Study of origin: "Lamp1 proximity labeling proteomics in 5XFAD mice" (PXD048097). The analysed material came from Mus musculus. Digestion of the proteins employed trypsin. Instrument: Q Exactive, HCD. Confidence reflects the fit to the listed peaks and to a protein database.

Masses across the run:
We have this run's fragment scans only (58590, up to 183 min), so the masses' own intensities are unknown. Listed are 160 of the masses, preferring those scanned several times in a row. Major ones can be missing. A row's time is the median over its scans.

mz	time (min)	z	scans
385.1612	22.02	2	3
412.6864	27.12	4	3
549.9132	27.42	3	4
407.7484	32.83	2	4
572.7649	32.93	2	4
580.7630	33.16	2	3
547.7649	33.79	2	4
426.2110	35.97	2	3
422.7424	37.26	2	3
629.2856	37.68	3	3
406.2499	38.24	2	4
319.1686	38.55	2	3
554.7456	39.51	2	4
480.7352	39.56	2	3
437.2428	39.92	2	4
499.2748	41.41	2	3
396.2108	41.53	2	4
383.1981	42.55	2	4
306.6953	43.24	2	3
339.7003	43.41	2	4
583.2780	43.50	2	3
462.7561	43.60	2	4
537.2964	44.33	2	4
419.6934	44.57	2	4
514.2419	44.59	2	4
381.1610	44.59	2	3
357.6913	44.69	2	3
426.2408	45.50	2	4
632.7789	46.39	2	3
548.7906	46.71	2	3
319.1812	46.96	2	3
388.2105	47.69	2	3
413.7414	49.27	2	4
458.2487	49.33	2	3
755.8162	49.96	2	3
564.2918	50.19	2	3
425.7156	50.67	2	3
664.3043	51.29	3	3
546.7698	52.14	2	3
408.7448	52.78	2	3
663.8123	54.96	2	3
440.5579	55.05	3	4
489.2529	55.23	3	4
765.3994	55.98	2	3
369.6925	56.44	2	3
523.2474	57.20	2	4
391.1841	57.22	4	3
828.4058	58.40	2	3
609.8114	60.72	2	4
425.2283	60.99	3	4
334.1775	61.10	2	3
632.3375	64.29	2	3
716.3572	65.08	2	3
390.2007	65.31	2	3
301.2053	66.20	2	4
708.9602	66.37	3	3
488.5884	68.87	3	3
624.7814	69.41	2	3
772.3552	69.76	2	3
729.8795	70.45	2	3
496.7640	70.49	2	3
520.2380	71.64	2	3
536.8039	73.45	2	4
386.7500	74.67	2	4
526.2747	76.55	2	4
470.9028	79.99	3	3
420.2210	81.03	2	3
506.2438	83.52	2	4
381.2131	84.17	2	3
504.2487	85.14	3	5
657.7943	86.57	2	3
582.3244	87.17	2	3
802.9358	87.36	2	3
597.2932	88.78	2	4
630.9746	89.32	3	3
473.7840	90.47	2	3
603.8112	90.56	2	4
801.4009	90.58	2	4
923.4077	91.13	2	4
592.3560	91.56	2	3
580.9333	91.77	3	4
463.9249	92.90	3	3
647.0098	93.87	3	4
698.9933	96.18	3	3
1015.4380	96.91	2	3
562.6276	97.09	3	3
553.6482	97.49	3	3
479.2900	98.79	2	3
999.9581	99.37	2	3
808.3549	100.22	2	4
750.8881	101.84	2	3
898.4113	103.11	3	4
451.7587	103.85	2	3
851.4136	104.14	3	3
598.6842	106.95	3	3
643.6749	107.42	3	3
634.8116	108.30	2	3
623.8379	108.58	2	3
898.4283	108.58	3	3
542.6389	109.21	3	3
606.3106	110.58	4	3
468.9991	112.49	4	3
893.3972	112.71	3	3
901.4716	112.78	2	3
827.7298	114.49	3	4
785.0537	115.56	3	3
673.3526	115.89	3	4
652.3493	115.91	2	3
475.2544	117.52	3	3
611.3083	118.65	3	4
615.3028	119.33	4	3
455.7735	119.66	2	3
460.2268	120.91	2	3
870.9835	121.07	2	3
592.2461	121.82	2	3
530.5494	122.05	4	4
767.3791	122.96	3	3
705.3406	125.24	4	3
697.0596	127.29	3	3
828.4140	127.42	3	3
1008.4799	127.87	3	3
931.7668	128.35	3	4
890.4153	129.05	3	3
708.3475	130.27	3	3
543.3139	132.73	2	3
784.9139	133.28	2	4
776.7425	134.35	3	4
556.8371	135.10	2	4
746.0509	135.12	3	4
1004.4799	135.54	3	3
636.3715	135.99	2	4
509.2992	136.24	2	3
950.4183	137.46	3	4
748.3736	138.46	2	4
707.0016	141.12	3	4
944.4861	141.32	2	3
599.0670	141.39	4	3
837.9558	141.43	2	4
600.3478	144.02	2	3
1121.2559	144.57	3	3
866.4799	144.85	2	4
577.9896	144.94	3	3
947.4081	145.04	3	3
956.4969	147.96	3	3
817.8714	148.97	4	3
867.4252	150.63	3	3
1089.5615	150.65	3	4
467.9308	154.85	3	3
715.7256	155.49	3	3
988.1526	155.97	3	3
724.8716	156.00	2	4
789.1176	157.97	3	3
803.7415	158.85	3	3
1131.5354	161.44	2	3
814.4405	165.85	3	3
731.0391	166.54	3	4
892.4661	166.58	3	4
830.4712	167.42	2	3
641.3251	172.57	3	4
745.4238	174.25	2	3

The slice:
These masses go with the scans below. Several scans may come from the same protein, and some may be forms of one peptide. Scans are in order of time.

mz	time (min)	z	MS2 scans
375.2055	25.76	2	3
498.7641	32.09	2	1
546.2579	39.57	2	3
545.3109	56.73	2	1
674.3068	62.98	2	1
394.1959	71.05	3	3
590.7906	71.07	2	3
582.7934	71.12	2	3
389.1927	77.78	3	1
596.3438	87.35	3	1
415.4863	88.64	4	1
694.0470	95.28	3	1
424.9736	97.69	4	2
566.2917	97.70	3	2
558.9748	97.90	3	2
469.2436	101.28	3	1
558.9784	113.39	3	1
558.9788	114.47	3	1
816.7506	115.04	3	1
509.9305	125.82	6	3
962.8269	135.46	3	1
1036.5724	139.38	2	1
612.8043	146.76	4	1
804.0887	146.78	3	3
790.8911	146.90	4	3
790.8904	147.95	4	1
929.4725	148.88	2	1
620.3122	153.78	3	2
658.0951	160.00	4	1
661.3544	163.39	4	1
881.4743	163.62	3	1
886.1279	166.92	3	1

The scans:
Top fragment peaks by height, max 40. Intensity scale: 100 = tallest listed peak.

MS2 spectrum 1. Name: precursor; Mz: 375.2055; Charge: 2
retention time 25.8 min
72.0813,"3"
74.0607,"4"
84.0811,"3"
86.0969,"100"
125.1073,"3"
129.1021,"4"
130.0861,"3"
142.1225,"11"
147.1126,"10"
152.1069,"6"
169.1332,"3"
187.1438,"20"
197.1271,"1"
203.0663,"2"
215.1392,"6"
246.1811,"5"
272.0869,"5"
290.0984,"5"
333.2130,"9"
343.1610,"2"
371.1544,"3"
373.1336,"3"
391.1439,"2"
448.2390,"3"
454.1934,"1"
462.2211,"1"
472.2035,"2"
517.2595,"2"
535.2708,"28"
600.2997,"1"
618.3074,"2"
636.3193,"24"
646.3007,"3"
ID: LTSDSVK
P(correct): 99%
Protein: Pyruvate carboxylase, mitochondrial (Pc, Q05920)
Peak identities:
147.1126  y1 +K
246.1811  y2 +V
333.2130  y3 +S
448.2390  y4 +D
535.2708  y5 +S
636.3193  y6 +T
215.1392  b2 +LT
129.1021  y1-H2O
130.0861  y1-NH3
517.2595  y5-H2O
618.3074  y6-H2O
197.1271  b2-H2O
187.1438  a2
203.0663  int(SD)
272.0869  int(SDS-H2O)
290.0984  int(SDS)
391.1439  int(TSDS)
72.0813  imm V
74.0607  imm T
84.0811  imm K-NH3
86.0969  imm L/I

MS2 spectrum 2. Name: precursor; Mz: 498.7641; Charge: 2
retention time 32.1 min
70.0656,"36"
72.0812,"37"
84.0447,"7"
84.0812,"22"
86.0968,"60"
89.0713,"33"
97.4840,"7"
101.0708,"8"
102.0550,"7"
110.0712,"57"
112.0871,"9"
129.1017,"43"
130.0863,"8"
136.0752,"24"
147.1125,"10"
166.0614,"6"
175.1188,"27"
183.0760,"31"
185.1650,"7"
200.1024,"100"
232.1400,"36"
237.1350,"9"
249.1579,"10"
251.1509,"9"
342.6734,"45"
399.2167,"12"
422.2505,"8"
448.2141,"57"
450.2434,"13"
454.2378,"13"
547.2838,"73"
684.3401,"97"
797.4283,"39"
ID: AQIHVSEGR
P(correct): 99%
Protein: Pyruvate carboxylase, mitochondrial (Pc, Q05920)
Peak identities:
175.1188  y1 +R
232.1400  y2 +G
448.2141  y4 +SE
547.2838  y5 +V
684.3401  y6 +H
342.6734  y6^2+
797.4283  y7 +I
399.2167  y7^2+
200.1024  b2 +AQ
450.2434  b4 +IH
454.2378  y8-H2O^2+
183.0760  b2-NH3
422.2505  a4
237.1350  int(HV)
251.1509  int(IH)
72.0812  imm V
84.0447  imm E-H2O
86.0968  imm L/I
101.0708  imm Q
102.0550  imm E
110.0712  imm H
112.0871  imm R-NH3

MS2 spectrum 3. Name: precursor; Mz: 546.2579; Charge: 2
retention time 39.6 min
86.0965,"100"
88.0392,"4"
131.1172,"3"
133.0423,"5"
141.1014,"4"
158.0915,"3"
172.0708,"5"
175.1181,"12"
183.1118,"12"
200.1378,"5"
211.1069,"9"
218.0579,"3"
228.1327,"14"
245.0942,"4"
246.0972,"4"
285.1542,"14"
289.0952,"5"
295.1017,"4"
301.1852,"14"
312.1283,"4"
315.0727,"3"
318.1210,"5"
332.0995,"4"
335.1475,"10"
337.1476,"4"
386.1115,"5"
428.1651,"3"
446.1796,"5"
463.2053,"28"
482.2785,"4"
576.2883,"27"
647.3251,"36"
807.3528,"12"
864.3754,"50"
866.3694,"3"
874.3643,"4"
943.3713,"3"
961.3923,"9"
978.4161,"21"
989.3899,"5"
ID: INGC[+57.0215]AIQC[+57.0215]R
P(correct): 99%
Protein: Pyruvate carboxylase, mitochondrial (Pc, Q05920)
Peak identities:
175.1181  y1 +R
335.1475  y2 +C[+57.0215]
463.2053  y3 +Q
576.2883  y4 +I
647.3251  y5 +A
807.3528  y6 +C[+57.0215]
864.3754  y7 +G
978.4161  y8 +N
228.1327  b2 +IN
285.1542  b3 +G
158.0915  y1-NH3
318.1210  y2-NH3
446.1796  y3-NH3
961.3923  y8-NH3
211.1069  b2-NH3
200.1378  a2
172.0708  int(NG)
218.0579  int(GC[+57.0215])
289.0952  int(QC[+57.0215])
332.0995  int(NGC[+57.0215])
86.0965  imm L/I
133.0423  imm C(cam)

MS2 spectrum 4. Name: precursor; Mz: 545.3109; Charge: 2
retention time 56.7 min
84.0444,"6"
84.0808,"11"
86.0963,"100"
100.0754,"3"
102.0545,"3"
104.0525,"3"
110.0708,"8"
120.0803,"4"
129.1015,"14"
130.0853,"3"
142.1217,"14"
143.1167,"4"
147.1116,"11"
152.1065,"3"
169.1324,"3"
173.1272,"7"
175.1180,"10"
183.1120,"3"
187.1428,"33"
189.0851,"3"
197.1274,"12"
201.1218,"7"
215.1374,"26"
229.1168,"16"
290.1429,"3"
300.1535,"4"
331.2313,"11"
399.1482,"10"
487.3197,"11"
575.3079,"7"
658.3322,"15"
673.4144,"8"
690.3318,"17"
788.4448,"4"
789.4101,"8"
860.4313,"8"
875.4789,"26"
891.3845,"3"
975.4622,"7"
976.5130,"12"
Relative to scan 1, this peptide measures about 340.21 Da heavier. Shared peaks include scan 1's b2 and y1. Shifted by that mass: scan 1's y3 to 673.4144 (y6 here), y4 to 788.4448 (y7 here), y5 to 875.4789 (y8 here).
ID: LTSDSVK[+27.9949]LAK
P(correct): 90%
Protein: Pyruvate carboxylase, mitochondrial (Pc, Q05920)
Peak identities:
147.1116  y1 +K
331.2313  y3 +LA
487.3197  y4 +K[+27.9949]
673.4144  y6 +SV
788.4448  y7 +D
875.4789  y8 +S
215.1374  b2 +LT
129.1015  y1-H2O
130.0853  y1-NH3
201.1218  y2-NH3
197.1274  b2-H2O
187.1428  a2
189.0851  int(TS)
84.0808  imm K-NH3
86.0963  imm L/I

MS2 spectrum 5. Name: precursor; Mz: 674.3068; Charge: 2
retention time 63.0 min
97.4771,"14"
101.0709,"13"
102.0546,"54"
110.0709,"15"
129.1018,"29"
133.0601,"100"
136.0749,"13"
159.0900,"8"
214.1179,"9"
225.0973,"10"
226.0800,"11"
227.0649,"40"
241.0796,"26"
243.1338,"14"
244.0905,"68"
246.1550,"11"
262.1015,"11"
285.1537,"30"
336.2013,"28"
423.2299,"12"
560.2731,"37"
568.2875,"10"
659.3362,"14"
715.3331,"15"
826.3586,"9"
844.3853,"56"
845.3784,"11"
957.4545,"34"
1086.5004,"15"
ID: VVHSYEELEEN
P(correct): 99%
Protein: Pyruvate carboxylase, mitochondrial (Pc, Q05920)
Peak identities:
133.0601  y1 +N
262.1015  y2 +E
336.2013  b3 +VVH
423.2299  b4 +S
715.3331  b6 +YE
844.3853  b7 +E
957.4545  b8 +L
1086.5004  b9 +E
244.0905  y2-H2O
568.2875  b5-H2O
826.3586  b7-H2O
225.0973  int(HS)
243.1338  int(EL)
102.0546  imm E
110.0709  imm H
136.0749  imm Y

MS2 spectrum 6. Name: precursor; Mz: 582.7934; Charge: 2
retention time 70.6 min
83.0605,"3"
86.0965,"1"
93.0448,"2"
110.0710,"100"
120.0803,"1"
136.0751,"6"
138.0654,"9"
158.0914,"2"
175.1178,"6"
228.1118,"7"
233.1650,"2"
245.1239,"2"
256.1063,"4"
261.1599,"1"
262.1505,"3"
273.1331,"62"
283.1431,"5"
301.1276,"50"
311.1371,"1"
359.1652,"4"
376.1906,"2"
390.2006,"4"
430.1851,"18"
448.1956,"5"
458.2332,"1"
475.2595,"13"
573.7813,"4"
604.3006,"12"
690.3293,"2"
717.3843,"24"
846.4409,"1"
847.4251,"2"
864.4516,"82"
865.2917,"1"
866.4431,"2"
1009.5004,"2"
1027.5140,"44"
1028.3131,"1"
ID: HYFIEVNSR
P(correct): 99%
Protein: Pyruvate carboxylase, mitochondrial (Pc, Q05920)
Peak identities:
175.1178  y1 +R
262.1505  y2 +S
376.1906  y3 +N
475.2595  y4 +V
604.3006  y5 +E
717.3843  y6 +I
864.4516  y7 +F
1027.5140  y8 +Y
301.1276  b2 +HY
448.1956  b3 +F
158.0914  y1-NH3
245.1239  y2-NH3
359.1652  y3-NH3
458.2332  y4-NH3
846.4409  y7-H2O
847.4251  y7-NH3
1009.5004  y8-H2O
430.1851  b3-H2O
273.1331  a2
573.7813  precursor-H2O^2+
233.1650  int(FI-CO)
261.1599  int(FI)
283.1431  int(YF-CO)
311.1371  int(YF)
390.2006  int(FIE)
86.0965  imm L/I
110.0710  imm H
120.0803  imm F
136.0751  imm Y

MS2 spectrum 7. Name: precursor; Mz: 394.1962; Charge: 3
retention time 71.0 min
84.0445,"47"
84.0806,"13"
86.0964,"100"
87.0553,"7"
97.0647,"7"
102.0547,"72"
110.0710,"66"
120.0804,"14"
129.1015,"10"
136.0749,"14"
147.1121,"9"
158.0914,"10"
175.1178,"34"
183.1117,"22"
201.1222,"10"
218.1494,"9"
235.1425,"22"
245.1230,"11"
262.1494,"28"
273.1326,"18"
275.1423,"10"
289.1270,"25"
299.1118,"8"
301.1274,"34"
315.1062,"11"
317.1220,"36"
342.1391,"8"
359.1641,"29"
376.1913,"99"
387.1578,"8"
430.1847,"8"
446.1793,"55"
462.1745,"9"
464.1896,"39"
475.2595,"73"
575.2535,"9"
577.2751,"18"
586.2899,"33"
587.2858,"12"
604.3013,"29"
Compared with scan 6, this peptide measures about 15.99 Da heavier. Recurring here: that scan's y1, y2, y3, y4 and y5. Shifted by that mass: scan 6's b2 to 317.1220, b3 to 464.1896.
ID: H[+15.9949]YFIEVNSR
P(correct): 70%
Protein: Pyruvate carboxylase, mitochondrial (Pc, Q05920), if the peptide is right
Peak identities:
175.1178  y1 +R
262.1494  y2 +S
376.1913  y3 +N
475.2595  y4 +V
604.3013  y5 +E
317.1220  b2 +H[+15.9949]Y
464.1896  b3 +F
577.2751  b4 +I
158.0914  y1-NH3
245.1230  y2-NH3
359.1641  y3-NH3
586.2899  y5-H2O
299.1118  b2-H2O
446.1793  b3-H2O
289.1270  a2
84.0445  imm E-H2O
86.0964  imm L/I
87.0553  imm N
102.0547  imm E
110.0710  imm H
120.0804  imm F
136.0749  imm Y

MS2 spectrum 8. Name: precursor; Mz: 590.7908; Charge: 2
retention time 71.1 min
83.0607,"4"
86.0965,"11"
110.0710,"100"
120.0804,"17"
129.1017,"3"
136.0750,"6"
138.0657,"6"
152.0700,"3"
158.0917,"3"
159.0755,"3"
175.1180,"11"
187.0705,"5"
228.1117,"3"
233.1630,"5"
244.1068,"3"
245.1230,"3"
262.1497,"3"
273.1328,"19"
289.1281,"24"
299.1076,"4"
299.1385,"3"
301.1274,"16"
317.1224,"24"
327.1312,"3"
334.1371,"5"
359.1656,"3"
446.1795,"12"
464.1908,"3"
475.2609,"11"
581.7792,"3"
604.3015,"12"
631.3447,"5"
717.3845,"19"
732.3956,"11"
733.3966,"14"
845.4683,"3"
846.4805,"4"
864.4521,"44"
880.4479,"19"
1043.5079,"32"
ID: unidentified

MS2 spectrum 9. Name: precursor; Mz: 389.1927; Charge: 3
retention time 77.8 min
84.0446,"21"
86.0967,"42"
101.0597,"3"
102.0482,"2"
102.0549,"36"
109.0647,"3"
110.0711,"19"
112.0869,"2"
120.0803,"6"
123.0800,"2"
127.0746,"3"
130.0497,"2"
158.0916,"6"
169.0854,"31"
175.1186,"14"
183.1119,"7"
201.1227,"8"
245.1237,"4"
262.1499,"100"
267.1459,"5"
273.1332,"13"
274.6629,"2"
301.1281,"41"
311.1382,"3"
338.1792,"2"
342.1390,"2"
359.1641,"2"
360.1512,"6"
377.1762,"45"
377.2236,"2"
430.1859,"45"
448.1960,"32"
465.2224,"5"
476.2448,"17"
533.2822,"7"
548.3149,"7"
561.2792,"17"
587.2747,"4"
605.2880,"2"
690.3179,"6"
Compared with scan 6, the neutral mass is about 0.98 Da heavier. The peaks in common include scan 6's b2, b3, y1 and y2. Shifted by that mass: that scan's y3 to 377.1762, y4 to 476.2448, y5 to 605.2880.
ID: HYFIEVN[+0.9840]SR
P(correct): 99%
Protein: Pyruvate carboxylase, mitochondrial (Pc, Q05920)
Peak identities:
175.1186  y1 +R
262.1499  y2 +S
377.1762  y3 +N[+0.9840]
476.2448  y4 +V
605.2880  y5 +E
301.1281  b2 +HY
448.1960  b3 +F
561.2792  b4 +I
690.3179  b5 +E
158.0916  y1-NH3
245.1237  y2-NH3
359.1641  y3-H2O
360.1512  y3-NH3
587.2747  y5-H2O
430.1859  b3-H2O
273.1332  a2
533.2822  a4
311.1382  int(YF)
84.0446  imm E-H2O
86.0967  imm L/I
102.0549  imm E
110.0711  imm H
112.0869  imm R-NH3
120.0803  imm F

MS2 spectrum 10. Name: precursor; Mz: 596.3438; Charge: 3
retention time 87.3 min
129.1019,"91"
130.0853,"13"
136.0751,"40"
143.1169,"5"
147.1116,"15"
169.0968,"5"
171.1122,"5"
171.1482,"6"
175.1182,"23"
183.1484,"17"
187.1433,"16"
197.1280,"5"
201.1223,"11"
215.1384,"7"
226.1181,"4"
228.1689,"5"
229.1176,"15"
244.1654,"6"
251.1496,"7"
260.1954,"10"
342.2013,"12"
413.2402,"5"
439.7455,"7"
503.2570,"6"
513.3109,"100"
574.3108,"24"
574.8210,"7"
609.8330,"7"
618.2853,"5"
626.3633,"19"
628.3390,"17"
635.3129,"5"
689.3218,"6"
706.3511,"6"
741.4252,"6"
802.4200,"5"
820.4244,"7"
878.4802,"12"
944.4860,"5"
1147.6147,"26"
ID: KVVEIAPATHLDPQLR
P(correct): 99%
Protein: Pyruvate carboxylase, mitochondrial (Pc, Q05920)
Peak identities:
175.1182  y1 +R
513.3109  y4 +PQL
628.3390  y5 +D
741.4252  y6 +L
878.4802  y7 +H
439.7455  y7^2+
1147.6147  y10 +PAT
574.3108  y10^2+
609.8330  y11^2+ +A
228.1689  b2 +KV
342.2013  int(VEI)
413.2402  int(VEIA)
635.3129  int(PATHLD)

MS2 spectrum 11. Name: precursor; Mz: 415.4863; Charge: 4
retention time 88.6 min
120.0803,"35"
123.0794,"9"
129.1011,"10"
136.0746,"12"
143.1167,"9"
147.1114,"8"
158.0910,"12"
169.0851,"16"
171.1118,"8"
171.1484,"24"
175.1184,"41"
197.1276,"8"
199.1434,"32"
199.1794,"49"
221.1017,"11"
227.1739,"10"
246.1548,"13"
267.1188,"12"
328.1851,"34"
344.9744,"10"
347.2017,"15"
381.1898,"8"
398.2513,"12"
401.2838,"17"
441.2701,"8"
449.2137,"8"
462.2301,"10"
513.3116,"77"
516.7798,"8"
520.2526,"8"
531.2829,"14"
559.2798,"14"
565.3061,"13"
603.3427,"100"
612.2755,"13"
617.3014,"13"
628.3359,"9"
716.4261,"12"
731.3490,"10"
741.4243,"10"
Relative to scan 10, this peptide measures about 128.09 Da lighter. Shared peaks include scan 10's y1, y4, y5 and y6.
ID: VVEIAPATHLDPQLR
P(correct): 99%
Protein: Pyruvate carboxylase, mitochondrial (Pc, Q05920)
Peak identities:
175.1184  y1 +R
513.3116  y4 +PQL
628.3359  y5 +D
741.4243  y6 +L
199.1434  b2 +VV
328.1851  b3 +E
441.2701  b4 +I
158.0910  y1-NH3
398.2513  y3-H2O
516.7798  y9-H2O^2+
565.3061  y10-H2O^2+
171.1484  a2

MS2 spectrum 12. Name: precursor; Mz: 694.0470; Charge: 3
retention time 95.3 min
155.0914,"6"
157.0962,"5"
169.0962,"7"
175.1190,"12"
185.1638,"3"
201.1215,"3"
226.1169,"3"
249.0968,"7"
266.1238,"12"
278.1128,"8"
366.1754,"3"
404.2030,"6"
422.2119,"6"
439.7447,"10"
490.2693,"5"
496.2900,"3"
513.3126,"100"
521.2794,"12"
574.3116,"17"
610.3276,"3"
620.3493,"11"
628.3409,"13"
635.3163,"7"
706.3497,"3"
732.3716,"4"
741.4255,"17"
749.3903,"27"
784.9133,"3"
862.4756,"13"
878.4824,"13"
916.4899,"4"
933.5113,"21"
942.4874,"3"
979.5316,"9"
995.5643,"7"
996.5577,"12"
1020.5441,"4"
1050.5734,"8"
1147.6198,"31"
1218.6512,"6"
Relative to scan 10, this peptide measures about 293.11 Da heavier. The peaks in common include that scan's y1, y4, y5, y6, y7, y7^2+, y10 and y10^2+. Shifted by that mass: scan 10's b2 to 521.2794 (b4 here).
ID: HQK[+27.9949]VVEIAPATHLDPQLR
P(correct): 90%
Protein: Pyruvate carboxylase, mitochondrial (Pc, Q05920)
Peak identities:
175.1190  y1 +R
513.3126  y4 +PQL
628.3409  y5 +D
741.4255  y6 +L
878.4824  y7 +H
439.7447  y7^2+
979.5316  y8 +T
490.2693  y8^2+
1050.5734  y9 +A
1147.6198  y10 +P
574.3116  y10^2+
1218.6512  y11 +A
266.1238  b2 +HQ
422.2119  b3 +K[+27.9949]
521.2794  b4 +V
620.3493  b5 +V
749.3903  b6 +E
862.4756  b7 +I
933.5113  b8 +A
496.2900  y4-NH3
610.3276  y5-H2O
249.0968  b2-NH3
404.2030  b3-H2O
732.3716  b6-NH3
916.4899  b8-NH3
169.0962  int(AP)
226.1169  int(PQ)
366.1754  int(HLD)
635.3163  int(PATHLD)

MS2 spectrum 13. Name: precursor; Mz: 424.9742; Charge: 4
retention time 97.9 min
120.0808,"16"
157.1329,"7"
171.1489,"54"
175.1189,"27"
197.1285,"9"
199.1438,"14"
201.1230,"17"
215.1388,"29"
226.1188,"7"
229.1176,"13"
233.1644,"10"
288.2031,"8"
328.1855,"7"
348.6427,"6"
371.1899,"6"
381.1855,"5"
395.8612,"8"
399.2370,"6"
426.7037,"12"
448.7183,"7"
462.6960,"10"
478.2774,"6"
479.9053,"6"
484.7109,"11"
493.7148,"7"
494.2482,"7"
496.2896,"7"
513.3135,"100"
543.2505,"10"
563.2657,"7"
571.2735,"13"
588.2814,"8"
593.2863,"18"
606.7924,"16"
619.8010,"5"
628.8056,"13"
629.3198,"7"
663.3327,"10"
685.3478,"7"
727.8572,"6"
Compared with scan 11, the neutral mass is about 37.95 Da heavier. Shared peaks include scan 11's b2, b3, y1 and y4.
ID: VVEIAPATHLDPQLR plus a potassium ion in place of a proton (+37.956 Da), site not determined
P(correct): 90%
Protein: Pyruvate carboxylase, mitochondrial (Pc, Q05920)
Peak identities:
175.1189  y1 +R
288.2031  y2 +L
513.3135  y4 +PQ
593.2863  y10^2+
395.8612  y10^3+
628.8056  y11^2+ +A
685.3478  y12^2+ +I
199.1438  b2 +VV
328.1855  b3 +E
399.2370  y3-NH3
496.2896  y4-NH3
381.1855  y6-H2O^2+
619.8010  y11-H2O^2+
171.1489  a2
201.1230  int(VE-CO)
226.1188  int(PQ)
229.1176  int(VE)

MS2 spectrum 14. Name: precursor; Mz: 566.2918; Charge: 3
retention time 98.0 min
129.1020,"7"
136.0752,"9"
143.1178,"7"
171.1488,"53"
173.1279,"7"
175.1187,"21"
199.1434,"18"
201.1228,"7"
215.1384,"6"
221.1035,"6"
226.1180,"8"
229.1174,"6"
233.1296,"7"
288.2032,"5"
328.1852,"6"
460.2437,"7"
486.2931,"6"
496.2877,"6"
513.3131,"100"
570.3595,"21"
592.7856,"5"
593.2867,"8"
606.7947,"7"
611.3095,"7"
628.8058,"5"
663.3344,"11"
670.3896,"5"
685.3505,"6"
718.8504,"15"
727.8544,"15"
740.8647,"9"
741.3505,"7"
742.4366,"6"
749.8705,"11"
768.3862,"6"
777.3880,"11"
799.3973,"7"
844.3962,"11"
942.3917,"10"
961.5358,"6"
Compared with scan 11, the neutral mass is about 37.94 Da heavier. The peaks in common include scan 11's b2, b3, y1 and y4.
ID: VVEIAPATHLDPQLR + a calcium ion in place of two protons (+37.947 Da) (site open)
P(correct): 90%
Protein: Pyruvate carboxylase, mitochondrial (Pc, Q05920)
Peak identities:
175.1187  y1 +R
288.2032  y2 +L
513.3131  y4 +PQ
593.2867  y10^2+
628.8058  y11^2+ +A
685.3505  y12^2+ +I
749.8705  y13^2+ +E
799.3973  y14^2+ +V
199.1434  b2 +VV
328.1852  b3 +E
592.7856  b11^2+
496.2877  y4-NH3
740.8647  y13-H2O^2+
741.3505  y13-NH3^2+
171.1488  a2
201.1228  int(VE-CO)
226.1180  int(PQ)
229.1174  int(VE)

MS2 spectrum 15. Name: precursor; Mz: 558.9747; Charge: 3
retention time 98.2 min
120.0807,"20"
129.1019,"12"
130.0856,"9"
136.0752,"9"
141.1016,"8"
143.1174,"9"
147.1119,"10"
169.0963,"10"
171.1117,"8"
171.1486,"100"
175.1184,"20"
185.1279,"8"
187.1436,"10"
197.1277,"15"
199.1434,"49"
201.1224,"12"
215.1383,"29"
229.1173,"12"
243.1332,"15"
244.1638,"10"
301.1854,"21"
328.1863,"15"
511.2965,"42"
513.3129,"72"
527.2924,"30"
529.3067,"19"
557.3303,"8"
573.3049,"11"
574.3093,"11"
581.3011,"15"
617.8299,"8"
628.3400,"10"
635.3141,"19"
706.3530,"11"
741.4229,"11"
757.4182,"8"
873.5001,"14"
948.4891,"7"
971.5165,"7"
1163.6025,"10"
ID: VVEIAPATH[+15.9949]LDPQLR
P(correct): 40%
Alternative assignments: VVEIAP[+15.9949]ATHLDPQLR (30%)
These differ only in where the modification sits.
Protein: Pyruvate carboxylase, mitochondrial (Pc, Q05920), if the peptide is right
Peak identities (first sequence):
175.1184  y1 +R
513.3129  y4 +PQL
628.3400  y5 +D
741.4229  y6 +L
1163.6025  y10
617.8299  y11^2+ +A
199.1434  b2 +VV
328.1863  b3 +E
573.3049  y10-H2O^2+
171.1486  a2
141.1016  int(AP-CO)
169.0963  int(AP)
185.1279  int(IA)
201.1224  int(VE-CO)
215.1383  int(EI-CO)
229.1173  int(VE)
243.1332  int(EI)

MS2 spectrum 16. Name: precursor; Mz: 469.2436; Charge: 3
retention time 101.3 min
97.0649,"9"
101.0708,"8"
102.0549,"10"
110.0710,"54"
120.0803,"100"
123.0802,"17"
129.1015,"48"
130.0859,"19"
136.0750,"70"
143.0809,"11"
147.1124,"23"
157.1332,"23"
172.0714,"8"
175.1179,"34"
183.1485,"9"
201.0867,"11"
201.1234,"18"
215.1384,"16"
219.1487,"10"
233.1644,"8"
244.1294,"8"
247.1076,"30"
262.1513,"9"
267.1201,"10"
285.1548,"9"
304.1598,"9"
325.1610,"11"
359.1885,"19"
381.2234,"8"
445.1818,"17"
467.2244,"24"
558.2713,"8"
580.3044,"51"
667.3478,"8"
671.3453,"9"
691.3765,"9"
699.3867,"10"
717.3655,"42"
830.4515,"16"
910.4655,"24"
ID: QYGNILHLYER
P(correct): 99%
Protein: Pyruvate carboxylase, mitochondrial (Pc, Q05920)
Peak identities:
175.1179  y1 +R
304.1598  y2 +E
467.2244  y3 +Y
580.3044  y4 +L
717.3655  y5 +H
359.1885  y5^2+
830.4515  y6 +L
445.1818  b4-H2O
558.2713  b5-H2O
671.3453  b6-H2O
101.0708  a1
172.0714  int(GN)
285.1548  int(GNI)
102.0549  imm E
110.0710  imm H
136.0750  imm Y

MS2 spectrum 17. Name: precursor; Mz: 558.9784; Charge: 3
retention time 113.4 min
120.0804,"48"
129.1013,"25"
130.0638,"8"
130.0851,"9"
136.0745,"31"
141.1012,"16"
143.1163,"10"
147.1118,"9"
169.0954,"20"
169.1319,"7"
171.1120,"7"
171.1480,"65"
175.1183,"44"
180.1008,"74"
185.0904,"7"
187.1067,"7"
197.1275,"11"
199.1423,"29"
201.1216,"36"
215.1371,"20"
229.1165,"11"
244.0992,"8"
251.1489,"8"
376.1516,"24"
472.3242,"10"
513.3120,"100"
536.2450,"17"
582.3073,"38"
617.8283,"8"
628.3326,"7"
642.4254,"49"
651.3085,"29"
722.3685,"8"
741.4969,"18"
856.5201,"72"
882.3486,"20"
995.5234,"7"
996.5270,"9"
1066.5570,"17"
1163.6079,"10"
Relative to scan 11, this peptide measures about 16.00 Da heavier. Recurring here: scan 11's b2, y1, y4 and y5.
ID: VVEIAPATH[+15.9949]LDPQLR
P(correct): 70%
Protein: Pyruvate carboxylase, mitochondrial (Pc, Q05920), if the peptide is right
Peak identities:
175.1183  y1 +R
513.3120  y4 +PQL
628.3326  y5 +D
995.5234  y8 +TH[+15.9949]L
1066.5570  y9 +A
1163.6079  y10 +P
582.3073  y10^2+
617.8283  y11^2+ +A
199.1423  b2 +VV
171.1480  a2
651.3085  int(PATH[+15.9949]LD)

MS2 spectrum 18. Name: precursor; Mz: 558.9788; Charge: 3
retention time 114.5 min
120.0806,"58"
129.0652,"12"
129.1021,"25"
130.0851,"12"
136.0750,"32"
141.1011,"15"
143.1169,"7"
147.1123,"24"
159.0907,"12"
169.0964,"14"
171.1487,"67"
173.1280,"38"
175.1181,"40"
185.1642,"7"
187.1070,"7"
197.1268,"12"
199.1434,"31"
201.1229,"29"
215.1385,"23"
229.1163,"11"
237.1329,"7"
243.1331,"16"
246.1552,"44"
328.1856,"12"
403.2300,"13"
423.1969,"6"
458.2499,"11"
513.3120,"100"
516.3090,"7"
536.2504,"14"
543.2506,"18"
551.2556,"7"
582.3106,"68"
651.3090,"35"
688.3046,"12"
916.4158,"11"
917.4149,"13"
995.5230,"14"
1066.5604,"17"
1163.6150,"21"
Relative to scan 11, this peptide measures about 16.00 Da heavier. The peaks in common include scan 11's b2, b3, y1 and y4.
ID: VVEIAPATH[+15.9949]LDPQLR
P(correct): 70%
Protein: Pyruvate carboxylase, mitochondrial (Pc, Q05920), if the peptide is right
Peak identities:
175.1181  y1 +R
513.3120  y4 +PQL
995.5230  y8
1066.5604  y9 +A
1163.6150  y10 +P
582.3106  y10^2+
199.1434  b2 +VV
328.1856  b3 +E
171.1487  a2
141.1011  int(AP-CO)
169.0964  int(AP)
201.1229  int(VE-CO)
215.1385  int(EI-CO)
229.1163  int(VE)
243.1331  int(EI)
423.1969  int(PATH[+15.9949])
651.3090  int(PATH[+15.9949]LD)

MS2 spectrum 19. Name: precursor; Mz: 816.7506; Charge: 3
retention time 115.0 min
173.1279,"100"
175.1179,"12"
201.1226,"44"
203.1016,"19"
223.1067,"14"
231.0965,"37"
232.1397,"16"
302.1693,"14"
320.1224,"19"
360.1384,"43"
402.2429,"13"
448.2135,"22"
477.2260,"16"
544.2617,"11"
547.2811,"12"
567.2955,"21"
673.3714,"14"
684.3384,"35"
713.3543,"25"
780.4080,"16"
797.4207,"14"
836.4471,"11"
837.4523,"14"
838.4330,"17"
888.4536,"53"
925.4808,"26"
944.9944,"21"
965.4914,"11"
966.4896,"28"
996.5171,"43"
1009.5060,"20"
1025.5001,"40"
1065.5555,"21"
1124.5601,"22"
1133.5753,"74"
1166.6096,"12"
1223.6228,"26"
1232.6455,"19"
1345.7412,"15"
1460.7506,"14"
Against scan 2, this peptide measures about 1451.72 Da heavier. Shared peaks include scan 2's y1, y2, y4, y5, y6 and y7.
ID: TVTEEITDVDLVHAQIHVSEGR
P(correct): 99%
Protein: Pyruvate carboxylase, mitochondrial (Pc, Q05920)
Peak identities:
175.1179  y1 +R
232.1397  y2 +G
448.2135  y4 +SE
547.2811  y5 +V
684.3384  y6 +H
797.4207  y7 +I
925.4808  y8 +Q
996.5171  y9 +A
1133.5753  y10 +H
567.2955  y10^2+
1232.6455  y11 +V
1345.7412  y12 +L
673.3714  y12^2+
1460.7506  y13 +D
780.4080  y14^2+ +V
888.4536  y16^2+ +TD
944.9944  y17^2+ +I
1009.5060  y18^2+ +E
1124.5601  y20^2+ +TE
201.1226  b2 +TV
302.1693  b3 +T
173.1279  a2
203.1016  int(TE-CO)
231.0965  int(TE)
360.1384  int(TEE)

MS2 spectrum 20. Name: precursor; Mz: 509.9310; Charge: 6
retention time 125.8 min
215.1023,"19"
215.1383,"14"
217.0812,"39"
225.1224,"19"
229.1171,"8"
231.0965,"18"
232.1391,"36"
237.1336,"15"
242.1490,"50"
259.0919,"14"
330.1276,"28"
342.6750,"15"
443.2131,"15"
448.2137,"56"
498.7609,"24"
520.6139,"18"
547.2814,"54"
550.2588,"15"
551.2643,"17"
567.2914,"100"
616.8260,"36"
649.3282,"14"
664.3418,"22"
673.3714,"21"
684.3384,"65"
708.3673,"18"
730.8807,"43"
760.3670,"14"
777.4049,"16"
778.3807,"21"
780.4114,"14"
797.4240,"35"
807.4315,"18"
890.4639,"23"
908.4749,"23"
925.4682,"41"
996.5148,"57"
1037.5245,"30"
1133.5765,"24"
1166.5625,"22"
Compared with scan 19, the neutral mass is about 606.31 Da heavier. The peaks in common include that scan's y5, y6, y7, y9, y10, y10^2+, y12^2+ and y14^2+. Shifted by that mass: scan 19's b2 to 807.4315 (b7 here), b3 to 908.4749 (b8 here).
ID: LQVEHTVTEEITDVDLVHAQIHVSEGR
P(correct): 99%
Protein: Pyruvate carboxylase, mitochondrial (Pc, Q05920)
Peak identities:
232.1391  y2 +GR
448.2137  y4 +SE
547.2814  y5 +V
684.3384  y6 +H
342.6750  y6^2+
797.4240  y7 +I
996.5148  y9 +AQ
498.7609  y9^2+
1133.5765  y10 +H
567.2914  y10^2+
616.8260  y11^2+ +V
673.3714  y12^2+ +L
730.8807  y13^2+ +D
780.4114  y14^2+ +V
520.6139  y14^3+
242.1490  b2 +LQ
708.3673  b6
807.4315  b7 +V
908.4749  b8 +T
1037.5245  b9 +E
1166.5625  b10 +E
225.1224  b2-NH3
890.4639  b8-H2O
215.1023  int(DV)
215.1383  int(IT)
217.0812  int(TD)
229.1171  int(VE)
231.0965  int(TE)
237.1336  int(VH)
259.0919  int(EE)
330.1276  int(DVD)
443.2131  int(DVDL)

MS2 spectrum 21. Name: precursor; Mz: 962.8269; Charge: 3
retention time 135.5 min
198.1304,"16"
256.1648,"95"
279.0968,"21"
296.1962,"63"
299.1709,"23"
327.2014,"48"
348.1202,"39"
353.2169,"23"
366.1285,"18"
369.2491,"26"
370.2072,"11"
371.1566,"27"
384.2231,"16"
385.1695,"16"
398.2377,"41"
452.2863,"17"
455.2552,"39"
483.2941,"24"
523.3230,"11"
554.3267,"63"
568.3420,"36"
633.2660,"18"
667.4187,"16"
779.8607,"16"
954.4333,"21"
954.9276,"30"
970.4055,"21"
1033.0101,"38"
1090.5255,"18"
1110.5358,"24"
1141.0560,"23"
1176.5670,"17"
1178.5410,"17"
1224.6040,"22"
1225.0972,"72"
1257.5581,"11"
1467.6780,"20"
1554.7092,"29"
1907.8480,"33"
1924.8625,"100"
ID: AIAIAAGVPVVPGTDSPISSLHEAHEFSN
P(correct): 90%
Protein: Pyruvate carboxylase, mitochondrial (Pc, Q05920)
Peak identities:
633.2660  y5
970.4055  y8 +HEA
1257.5581  y11 +SSL
1467.6780  y13 +PI
1554.7092  y14 +S
1924.8625  y18
1110.5358  y21^2+ +PVV
256.1648  b3 +AIA
369.2491  b4 +I
568.3420  b7 +AAG
667.4187  b8 +V
1907.8480  y18-NH3
954.4333  y18-NH3^2+
296.1962  int(VPV)
299.1709  int(AAGV)
327.2014  int(AIAA)
353.2169  int(GVPV)
371.1566  int(PGTD)
954.9276  y18-NH3^2+ M+1

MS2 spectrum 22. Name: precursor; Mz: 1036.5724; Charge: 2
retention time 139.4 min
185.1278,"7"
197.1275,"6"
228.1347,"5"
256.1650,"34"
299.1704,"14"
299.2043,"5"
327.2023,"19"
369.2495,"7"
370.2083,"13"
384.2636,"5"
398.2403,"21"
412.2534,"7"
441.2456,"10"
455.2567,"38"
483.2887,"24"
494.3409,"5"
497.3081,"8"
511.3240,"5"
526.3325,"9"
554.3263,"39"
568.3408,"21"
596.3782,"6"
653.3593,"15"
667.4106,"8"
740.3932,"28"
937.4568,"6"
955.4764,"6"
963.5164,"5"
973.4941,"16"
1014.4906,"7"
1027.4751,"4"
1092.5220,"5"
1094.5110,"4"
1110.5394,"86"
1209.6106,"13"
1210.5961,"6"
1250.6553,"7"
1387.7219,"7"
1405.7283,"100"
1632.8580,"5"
Relative to scan 21, the neutral mass is about 814.33 Da lighter. The peaks in common include scan 21's b3, b4, b7 and b8. Moved by the same mass: that scan's y13 to 653.3593 (y6 here), y14 to 740.3932 (y7 here), y18 to 1110.5394 (y11 here).
ID: AIAIAAGVPVVPGTDSPISSLH
P(correct): 99%
Protein: Pyruvate carboxylase, mitochondrial (Pc, Q05920)
Peak identities:
653.3593  y6
740.3932  y7 +S
1110.5394  y11
1209.6106  y12 +V
1405.7283  y14 +PV
1632.8580  y17 +AGV
185.1278  b2 +AI
256.1650  b3 +A
369.2495  b4 +I
511.3240  b6 +AA
568.3408  b7 +G
667.4106  b8 +V
1092.5220  y11-H2O
1387.7219  y14-H2O
197.1275  int(VP)
228.1347  int(AGV)
299.1704  int(AAGV)
327.2023  int(AIAA)

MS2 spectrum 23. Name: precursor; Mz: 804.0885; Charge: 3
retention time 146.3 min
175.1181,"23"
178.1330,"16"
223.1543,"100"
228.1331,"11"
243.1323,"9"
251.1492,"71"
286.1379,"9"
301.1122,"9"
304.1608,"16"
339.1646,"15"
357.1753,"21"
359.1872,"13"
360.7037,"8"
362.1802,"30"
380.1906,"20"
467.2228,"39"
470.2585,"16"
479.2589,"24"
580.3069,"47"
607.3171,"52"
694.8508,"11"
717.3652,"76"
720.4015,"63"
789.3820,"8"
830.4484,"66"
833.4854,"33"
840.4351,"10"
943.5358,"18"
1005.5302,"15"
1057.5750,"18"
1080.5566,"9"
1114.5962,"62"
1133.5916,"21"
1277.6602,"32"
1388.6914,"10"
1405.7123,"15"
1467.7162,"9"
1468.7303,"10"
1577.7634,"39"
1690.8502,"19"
Relative to scan 16, the neutral mass is about 1004.53 Da heavier. The peaks in common include scan 16's y1, y2, y3, y4, y5, y5^2+ and y6.
ID: HIEVQILGDQYGNILHLYER
P(correct): 99%
Protein: Pyruvate carboxylase, mitochondrial (Pc, Q05920)
Peak identities:
175.1181  y1 +R
304.1608  y2 +E
467.2228  y3 +Y
580.3069  y4 +L
717.3652  y5 +H
359.1872  y5^2+
830.4484  y6 +L
943.5358  y7 +I
1057.5750  y8 +N
1114.5962  y9 +G
1277.6602  y10 +Y
1405.7123  y11 +Q
1577.7634  y13 +GD
789.3820  y13^2+
1690.8502  y14 +L
1080.5566  y18^2+
251.1492  b2 +HI
380.1906  b3 +E
479.2589  b4 +V
607.3171  b5 +Q
720.4015  b6 +I
360.7037  b6^2+
833.4854  b7 +L
1005.5302  b9 +GD
1133.5916  b10 +Q
1467.7162  b13 +YGN
1388.6914  y11-NH3
694.8508  y11-NH3^2+
362.1802  b3-H2O
223.1543  a2
228.1331  int(VQ)
243.1323  int(IE)
286.1379  int(LGD)
301.1122  int(GDQ)
339.1646  int(EVQ-H2O)
357.1753  int(EVQ)
470.2585  int(IEVQ)
1468.7303  b13 M+1

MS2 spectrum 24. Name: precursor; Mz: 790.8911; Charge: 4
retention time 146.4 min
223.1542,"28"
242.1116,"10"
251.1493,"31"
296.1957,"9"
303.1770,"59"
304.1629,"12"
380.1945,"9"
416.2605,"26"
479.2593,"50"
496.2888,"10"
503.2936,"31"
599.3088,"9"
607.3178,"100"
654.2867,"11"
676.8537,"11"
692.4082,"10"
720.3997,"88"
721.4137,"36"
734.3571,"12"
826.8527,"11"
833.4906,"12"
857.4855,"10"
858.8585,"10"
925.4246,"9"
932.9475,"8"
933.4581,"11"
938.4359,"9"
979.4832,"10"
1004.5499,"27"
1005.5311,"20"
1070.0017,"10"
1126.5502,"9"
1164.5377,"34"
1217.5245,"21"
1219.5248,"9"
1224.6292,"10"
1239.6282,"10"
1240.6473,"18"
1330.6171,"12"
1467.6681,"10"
Relative to scan 23, this peptide measures about 750.29 Da heavier. The peaks in common include scan 23's b2, b3, b4, b5, b6, b7 and b9. Shifted by that mass, divided by the ion's charge: that scan's y1 to 925.4246 (y7 here), y3 to 1217.5245 (y9 here), y4 to 1330.6171 (y10 here), y5 to 1467.6681 (y11 here), y13^2+ to 1164.5377 (y19^2+ here).
ID: HIEVQILGDQYGNILHLYERDC[+47.9847]SIQR
P(correct): 90%
Protein: Pyruvate carboxylase, mitochondrial (Pc, Q05920)
Peak identities:
303.1770  y2 +QR
416.2605  y3 +I
503.2936  y4 +S
654.2867  y5 +C[+47.9847]
925.4246  y7 +RD
1217.5245  y9 +YE
1330.6171  y10 +L
1467.6681  y11 +H
932.9475  y15^2+
1164.5377  y19^2+
251.1493  b2 +HI
380.1945  b3 +E
479.2593  b4 +V
607.3178  b5 +Q
304.1629  b5^2+
720.3997  b6 +I
833.4906  b7 +L
1005.5311  b9 +GD
734.3571  b13^2+
1070.0017  y17-NH3^2+
223.1542  a2
692.4082  a6

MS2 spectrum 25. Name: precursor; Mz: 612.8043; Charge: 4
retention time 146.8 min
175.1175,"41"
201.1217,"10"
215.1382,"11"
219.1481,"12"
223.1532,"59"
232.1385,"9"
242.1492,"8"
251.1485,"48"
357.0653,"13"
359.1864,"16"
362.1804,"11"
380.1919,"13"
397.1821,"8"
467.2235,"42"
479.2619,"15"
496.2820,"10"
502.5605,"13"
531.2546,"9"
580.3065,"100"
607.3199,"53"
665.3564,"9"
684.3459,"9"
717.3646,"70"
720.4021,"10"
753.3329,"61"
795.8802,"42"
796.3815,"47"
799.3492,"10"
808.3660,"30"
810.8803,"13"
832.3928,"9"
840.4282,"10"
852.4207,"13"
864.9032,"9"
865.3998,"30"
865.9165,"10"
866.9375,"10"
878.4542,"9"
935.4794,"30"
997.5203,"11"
Compared with scan 23, the neutral mass is about 37.94 Da heavier. The peaks in common include scan 23's b4, b5, b6, y1, y3, y4, y5 and y5^2+. Moved by the same mass, divided by the ion's charge: that scan's y13^2+ to 808.3660.
ID: HIEVQILGDQYGNILHLYER with a calcium ion in place of two protons (+37.947 Da) (unlocalised)
P(correct): 90%
Protein: Pyruvate carboxylase, mitochondrial (Pc, Q05920)
Peak identities:
175.1175  y1 +R
467.2235  y3 +YE
580.3065  y4 +L
717.3646  y5 +H
359.1864  y5^2+
808.3660  y13^2+
864.9032  y14^2+ +L
251.1485  b2 +HI
380.1919  b3 +E
479.2619  b4 +V
607.3199  b5 +Q
720.4021  b6 +I
753.3329  b13^2+
799.3492  y13-H2O^2+
362.1804  b3-H2O
223.1532  a2
242.1492  int(QI)

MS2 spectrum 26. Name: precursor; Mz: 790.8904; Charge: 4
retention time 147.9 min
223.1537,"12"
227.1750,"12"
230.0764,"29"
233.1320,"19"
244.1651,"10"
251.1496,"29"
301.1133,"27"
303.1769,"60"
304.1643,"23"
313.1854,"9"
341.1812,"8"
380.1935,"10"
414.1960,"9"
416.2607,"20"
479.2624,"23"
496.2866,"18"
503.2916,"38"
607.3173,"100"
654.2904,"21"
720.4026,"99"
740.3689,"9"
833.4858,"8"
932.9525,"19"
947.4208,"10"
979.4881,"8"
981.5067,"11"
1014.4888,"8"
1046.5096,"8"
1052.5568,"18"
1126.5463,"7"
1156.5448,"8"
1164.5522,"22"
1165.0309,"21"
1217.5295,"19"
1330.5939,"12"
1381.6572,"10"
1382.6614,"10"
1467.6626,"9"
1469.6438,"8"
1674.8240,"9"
The same precursor as scan 24, but 2 min later. The peaks in common include that scan's y3, y4, y5, y9, y10, y11, y15^2+ and y19^2+.
ID: HIEVQILGDQYGNILHLYERDC[+47.9847]SIQR
P(correct): 90%
Protein: Pyruvate carboxylase, mitochondrial (Pc, Q05920)
Peak identities:
303.1769  y2 +QR
416.2607  y3 +I
503.2916  y4 +S
654.2904  y5 +C[+47.9847]
1217.5295  y9
1330.5939  y10 +L
1467.6626  y11 +H
932.9525  y15^2+
1014.4888  y16^2+ +Y
1164.5522  y19^2+ +GDQ
251.1496  b2 +HI
380.1935  b3 +E
479.2624  b4 +V
607.3173  b5 +Q
304.1643  b5^2+
720.4026  b6 +I
833.4858  b7 +L
1382.6614  y23-NH3^2+
223.1537  a2
227.1750  int(IL)
301.1133  int(GDQ)
414.1960  int(LGDQ)

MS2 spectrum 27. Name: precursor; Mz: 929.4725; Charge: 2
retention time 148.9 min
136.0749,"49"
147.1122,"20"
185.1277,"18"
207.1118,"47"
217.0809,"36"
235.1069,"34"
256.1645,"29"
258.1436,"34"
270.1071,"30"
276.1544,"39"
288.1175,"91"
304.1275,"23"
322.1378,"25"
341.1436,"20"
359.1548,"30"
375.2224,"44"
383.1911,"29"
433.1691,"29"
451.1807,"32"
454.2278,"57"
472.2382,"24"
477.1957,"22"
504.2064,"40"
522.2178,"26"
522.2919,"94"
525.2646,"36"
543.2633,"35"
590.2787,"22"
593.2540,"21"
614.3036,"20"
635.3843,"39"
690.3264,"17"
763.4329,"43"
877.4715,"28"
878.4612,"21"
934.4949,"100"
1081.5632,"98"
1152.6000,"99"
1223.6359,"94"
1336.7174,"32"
ID: AYSEALAAFGNGALFVEK
P(correct): 99%
Protein: Pyruvate carboxylase, mitochondrial (Pc, Q05920)
Peak identities:
147.1122  y1 +K
276.1544  y2 +E
375.2224  y3 +V
522.2919  y4 +F
763.4329  y7 +GAL
877.4715  y8 +N
934.4949  y9 +G
1081.5632  y10 +F
1152.6000  y11 +A
1223.6359  y12 +A
1336.7174  y13 +L
235.1069  b2 +AY
322.1378  b3 +S
451.1807  b4 +E
522.2178  b5 +A
258.1436  y2-H2O
304.1275  b3-H2O
433.1691  b4-H2O
504.2064  b5-H2O
207.1118  a2
185.1277  int(AL)
217.0809  int(SE)
256.1645  int(ALA)
270.1071  int(SEA-H2O)
288.1175  int(SEA)
136.0749  imm Y

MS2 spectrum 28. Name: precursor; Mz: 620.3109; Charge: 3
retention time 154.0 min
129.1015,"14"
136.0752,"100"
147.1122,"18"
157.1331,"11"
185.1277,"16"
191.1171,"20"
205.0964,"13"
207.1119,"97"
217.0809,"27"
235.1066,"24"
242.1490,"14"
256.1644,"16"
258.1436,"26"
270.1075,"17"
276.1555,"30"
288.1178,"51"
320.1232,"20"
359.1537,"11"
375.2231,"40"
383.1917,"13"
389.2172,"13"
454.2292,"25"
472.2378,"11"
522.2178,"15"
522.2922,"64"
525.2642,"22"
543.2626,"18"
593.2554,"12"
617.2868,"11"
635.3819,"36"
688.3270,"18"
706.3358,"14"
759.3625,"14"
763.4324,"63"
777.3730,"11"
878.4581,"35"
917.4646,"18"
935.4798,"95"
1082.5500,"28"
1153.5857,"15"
Compared with scan 27, the neutral mass is about 0.98 Da heavier. Recurring here: scan 27's b2, b5, y1, y2, y3, y4 and y7. Moved by the same mass: that scan's y8 to 878.4581, y9 to 935.4798, y10 to 1082.5500, y11 to 1153.5857.
ID: AYSEALAAFGN[+0.9840]GALFVEK
P(correct): 99%
Protein: Pyruvate carboxylase, mitochondrial (Pc, Q05920)
Peak identities:
147.1122  y1 +K
276.1555  y2 +E
375.2231  y3 +V
522.2922  y4 +F
763.4324  y7 +GAL
878.4581  y8 +N[+0.9840]
935.4798  y9 +G
1082.5500  y10 +F
1153.5857  y11 +A
235.1066  b2 +AY
522.2178  b5 +SEA
706.3358  b7 +LA
777.3730  b8 +A
129.1015  y1-H2O
258.1436  y2-H2O
917.4646  y9-H2O
617.2868  b6-H2O
688.3270  b7-H2O
759.3625  b8-H2O
207.1119  a2
157.1331  int(AL-CO)
185.1277  int(AL)
205.0964  int(FG)
217.0809  int(SE)
242.1490  int(GAL)
256.1644  int(ALA)
270.1075  int(SEA-H2O)
288.1178  int(SEA)
320.1232  int(FGN[+0.9840])
389.2172  int(GALF)
136.0752  imm Y

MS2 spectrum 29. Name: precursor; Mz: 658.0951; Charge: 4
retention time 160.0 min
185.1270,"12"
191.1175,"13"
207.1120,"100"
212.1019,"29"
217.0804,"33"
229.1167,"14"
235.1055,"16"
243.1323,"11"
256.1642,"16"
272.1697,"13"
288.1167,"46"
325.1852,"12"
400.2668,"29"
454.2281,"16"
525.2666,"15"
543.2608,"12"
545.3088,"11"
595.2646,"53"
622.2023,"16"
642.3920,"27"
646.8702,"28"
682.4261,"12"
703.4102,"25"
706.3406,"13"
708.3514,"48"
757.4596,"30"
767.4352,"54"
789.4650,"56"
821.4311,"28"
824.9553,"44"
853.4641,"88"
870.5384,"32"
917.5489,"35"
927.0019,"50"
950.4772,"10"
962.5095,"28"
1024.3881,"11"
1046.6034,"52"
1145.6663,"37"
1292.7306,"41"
Against scan 28, this peptide measures about 770.44 Da heavier. Shared peaks include scan 28's b2 and b7. Shifted by that mass: that scan's y1 to 917.5489 (y7 here), y2 to 1046.6034 (y8 here), y3 to 1145.6663 (y9 here), y4 to 1292.7306 (y10 here).
ID: AYSEALAAFGN[+0.9840]GALFVEKFIEKPR
P(correct): 98%
Protein: Pyruvate carboxylase, mitochondrial (Pc, Q05920)
Peak identities:
272.1697  y2 +PR
400.2668  y3 +K
642.3920  y5 +IE
789.4650  y6 +F
917.5489  y7 +K
1046.6034  y8 +E
1145.6663  y9 +V
1292.7306  y10 +F
646.8702  y10^2+
703.4102  y11^2+ +L
767.4352  y13^2+ +GA
824.9553  y14^2+ +N[+0.9840]
853.4641  y15^2+ +G
927.0019  y16^2+ +F
962.5095  y17^2+ +A
235.1055  b2 +AY
706.3406  b7
207.1120  a2
185.1270  int(AL)
217.0804  int(SE)
229.1167  int(VE)
243.1323  int(IE)
256.1642  int(ALA)
288.1167  int(SEA)

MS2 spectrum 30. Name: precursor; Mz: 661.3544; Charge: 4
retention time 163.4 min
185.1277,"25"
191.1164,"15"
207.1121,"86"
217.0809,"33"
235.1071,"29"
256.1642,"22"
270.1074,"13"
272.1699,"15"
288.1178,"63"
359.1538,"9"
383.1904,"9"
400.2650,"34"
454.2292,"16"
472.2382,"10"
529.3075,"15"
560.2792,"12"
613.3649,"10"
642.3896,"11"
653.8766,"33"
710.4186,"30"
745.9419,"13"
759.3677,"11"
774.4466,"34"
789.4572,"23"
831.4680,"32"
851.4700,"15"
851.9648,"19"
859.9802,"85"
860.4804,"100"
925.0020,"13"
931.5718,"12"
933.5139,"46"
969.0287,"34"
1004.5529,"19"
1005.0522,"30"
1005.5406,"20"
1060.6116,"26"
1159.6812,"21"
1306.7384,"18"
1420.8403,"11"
Against scan 29, this peptide measures about 13.04 Da heavier. Recurring here: that scan's b2, y2, y3, y5 and y6. Shifted by that mass, divided by the ion's charge: that scan's y14^2+ to 831.4680, y15^2+ to 859.9802, y16^2+ to 933.5139, y17^2+ to 969.0287.
ID: AYSEALAAFGNGALFVEK[+14.0157]FIEKPR
P(correct): 90%
Protein: Pyruvate carboxylase, mitochondrial (Pc, Q05920)
Peak identities:
272.1699  y2 +PR
400.2650  y3 +K
529.3075  y4 +E
642.3896  y5 +I
789.4572  y6 +F
931.5718  y7 +K[+14.0157]
1060.6116  y8 +E
1159.6812  y9 +V
1306.7384  y10 +F
653.8766  y10^2+
710.4186  y11^2+ +L
745.9419  y12^2+ +A
774.4466  y13^2+ +G
831.4680  y14^2+ +N
859.9802  y15^2+ +G
933.5139  y16^2+ +F
969.0287  y17^2+ +A
1004.5529  y18^2+ +A
235.1071  b2 +AY
851.4700  y15-NH3^2+
925.0020  y16-NH3^2+
759.3677  b8-H2O
207.1121  a2
185.1277  int(AL)
217.0809  int(SE)
256.1642  int(ALA)
270.1074  int(SEA-H2O)
288.1178  int(SEA)
851.9648  y15-NH3^2+ M+1
860.4804  y15^2+ M+1
1005.0522  y18^2+ M+1

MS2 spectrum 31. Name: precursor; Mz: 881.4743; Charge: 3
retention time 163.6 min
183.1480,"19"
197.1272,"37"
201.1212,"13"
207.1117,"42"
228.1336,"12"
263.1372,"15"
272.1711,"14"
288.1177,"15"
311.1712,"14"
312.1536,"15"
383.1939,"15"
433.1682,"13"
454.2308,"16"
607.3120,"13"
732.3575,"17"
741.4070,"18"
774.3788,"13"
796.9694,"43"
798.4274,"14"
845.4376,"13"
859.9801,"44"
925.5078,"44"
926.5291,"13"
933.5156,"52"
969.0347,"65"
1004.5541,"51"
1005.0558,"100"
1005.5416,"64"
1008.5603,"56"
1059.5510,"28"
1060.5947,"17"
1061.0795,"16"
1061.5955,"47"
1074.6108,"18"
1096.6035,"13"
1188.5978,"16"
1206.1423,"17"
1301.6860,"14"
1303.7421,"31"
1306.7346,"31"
ID: AYSEALAAFGNGALFVEKFIEK[+14.0157]PR
P(correct): 15%
Alternative assignments: AYSEALAAFGNGALFVEK[+14.0157]FIEKPR (15%)
These differ only in where the modification sits.
Protein: Pyruvate carboxylase, mitochondrial (Pc, Q05920), if the peptide is right
Peak identities (first sequence):
272.1711  y2 +PR
1060.5947  y8
1306.7346  y10 +FV
859.9801  y15^2+
933.5156  y16^2+ +F
969.0347  y17^2+ +A
1004.5541  y18^2+ +A
1061.0795  y19^2+ +L
1096.6035  y20^2+ +A
433.1682  b4-H2O
207.1117  a2
288.1177  int(SEA)
1005.0558  y18^2+ M+1

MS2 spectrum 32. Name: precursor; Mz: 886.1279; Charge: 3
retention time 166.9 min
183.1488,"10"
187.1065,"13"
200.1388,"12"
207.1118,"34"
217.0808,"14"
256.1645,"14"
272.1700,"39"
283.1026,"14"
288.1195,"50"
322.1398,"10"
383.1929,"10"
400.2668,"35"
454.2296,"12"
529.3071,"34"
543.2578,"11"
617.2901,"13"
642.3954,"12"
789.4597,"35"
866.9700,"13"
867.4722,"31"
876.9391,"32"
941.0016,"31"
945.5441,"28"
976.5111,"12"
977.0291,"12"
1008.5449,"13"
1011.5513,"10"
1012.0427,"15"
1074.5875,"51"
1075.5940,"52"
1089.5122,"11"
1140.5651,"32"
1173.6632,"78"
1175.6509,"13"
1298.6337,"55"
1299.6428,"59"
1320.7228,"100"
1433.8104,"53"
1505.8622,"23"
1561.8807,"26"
Compared with scan 30, the neutral mass is about 13.97 Da heavier. Shared peaks include that scan's y2, y3, y4, y5 and y6. Moved by the same mass, divided by the ion's charge: that scan's y7 to 945.5441, y8 to 1074.5875, y9 to 1173.6632, y10 to 1320.7228, y15^2+ to 866.9700.
ID: AYSEALAAFGNGALFVEK[+27.9949]FIEKPR
P(correct): 90%
Protein: Pyruvate carboxylase, mitochondrial (Pc, Q05920)
Peak identities:
272.1700  y2 +PR
400.2668  y3 +K
529.3071  y4 +E
642.3954  y5 +I
789.4597  y6 +F
945.5441  y7 +K[+27.9949]
1074.5875  y8 +E
1173.6632  y9 +V
1320.7228  y10 +F
1433.8104  y11 +L
1561.8807  y13 +GA
866.9700  y15^2+ +GN
1011.5513  y18^2+ +AAF
322.1398  b3 +AYS
617.2901  b6-H2O
207.1118  a2
217.0808  int(SE)
256.1645  int(ALA)
288.1195  int(SEA)
1075.5940  y8 M+1

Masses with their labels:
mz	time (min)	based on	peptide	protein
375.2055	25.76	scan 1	LTSDSVK	Pc
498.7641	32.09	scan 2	AQIHVSEGR	Pc
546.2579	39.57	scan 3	INGC[+57.0215]AIQC[+57.0215]R	Pc
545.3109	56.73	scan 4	LTSDSVK[+27.9949]LAK	Pc
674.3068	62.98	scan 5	VVHSYEELEEN	Pc
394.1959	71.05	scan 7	H[+15.9949]YFIEVNSR (uncertain)	Pc, if the peptide is right
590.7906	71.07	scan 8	no label	-
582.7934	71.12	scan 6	HYFIEVNSR	Pc
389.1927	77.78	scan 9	HYFIEVN[+0.9840]SR	Pc
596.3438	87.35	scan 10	KVVEIAPATHLDPQLR	Pc
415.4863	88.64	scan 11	VVEIAPATHLDPQLR	Pc
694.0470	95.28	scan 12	HQK[+27.9949]VVEIAPATHLDPQLR	Pc
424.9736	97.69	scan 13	VVEIAPATHLDPQLR, carrying a potassium ion in place of a proton (+37.956 Da) at an undetermined site	Pc
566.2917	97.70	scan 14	VVEIAPATHLDPQLR and a calcium ion in place of two protons (+37.947 Da), position not fixed by the fragments	Pc
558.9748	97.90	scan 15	VVEIAPATH[+15.9949]LDPQLR (only a guess)	Pc, if the peptide is right
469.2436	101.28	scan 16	QYGNILHLYER	Pc
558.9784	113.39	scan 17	VVEIAPATH[+15.9949]LDPQLR (uncertain)	Pc, if the peptide is right
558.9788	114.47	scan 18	VVEIAPATH[+15.9949]LDPQLR (uncertain)	Pc, if the peptide is right
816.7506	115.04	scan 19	TVTEEITDVDLVHAQIHVSEGR	Pc
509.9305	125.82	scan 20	LQVEHTVTEEITDVDLVHAQIHVSEGR	Pc
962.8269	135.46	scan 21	AIAIAAGVPVVPGTDSPISSLHEAHEFSN	Pc
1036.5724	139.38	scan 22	AIAIAAGVPVVPGTDSPISSLH	Pc
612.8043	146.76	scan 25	HIEVQILGDQYGNILHLYER + a calcium ion in place of two protons (+37.947 Da) (site open)	Pc
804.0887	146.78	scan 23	HIEVQILGDQYGNILHLYER	Pc
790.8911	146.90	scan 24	HIEVQILGDQYGNILHLYERDC[+47.9847]SIQR	Pc
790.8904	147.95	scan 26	HIEVQILGDQYGNILHLYERDC[+47.9847]SIQR	Pc
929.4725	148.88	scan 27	AYSEALAAFGNGALFVEK	Pc
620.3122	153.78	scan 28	AYSEALAAFGN[+0.9840]GALFVEK	Pc
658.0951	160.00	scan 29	AYSEALAAFGN[+0.9840]GALFVEKFIEKPR	Pc
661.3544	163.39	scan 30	AYSEALAAFGNGALFVEK[+14.0157]FIEKPR	Pc
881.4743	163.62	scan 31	AYSEALAAFGNGALFVEKFIEK[+14.0157]PR (only a guess)	Pc, if the peptide is right
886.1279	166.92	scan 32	AYSEALAAFGNGALFVEK[+27.9949]FIEKPR	Pc

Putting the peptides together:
- Scans 1, 2, 3, 4, 5, 6, 9, 10, 11, 12, 13, 14, 16, 19, 20, 21, 22, 23, 24, 25, 26, 27, 28, 29, 30 and 32: 18 peptides of Pyruvate carboxylase, mitochondrial (Pc, Q05920). These scans cover residues 157-185, 206-216, 220-269, 271-288, 291-300, 320-355 and 369-377 of its 1178 residues. Scans 7, 15, 17, 18 and 31 may belong here too.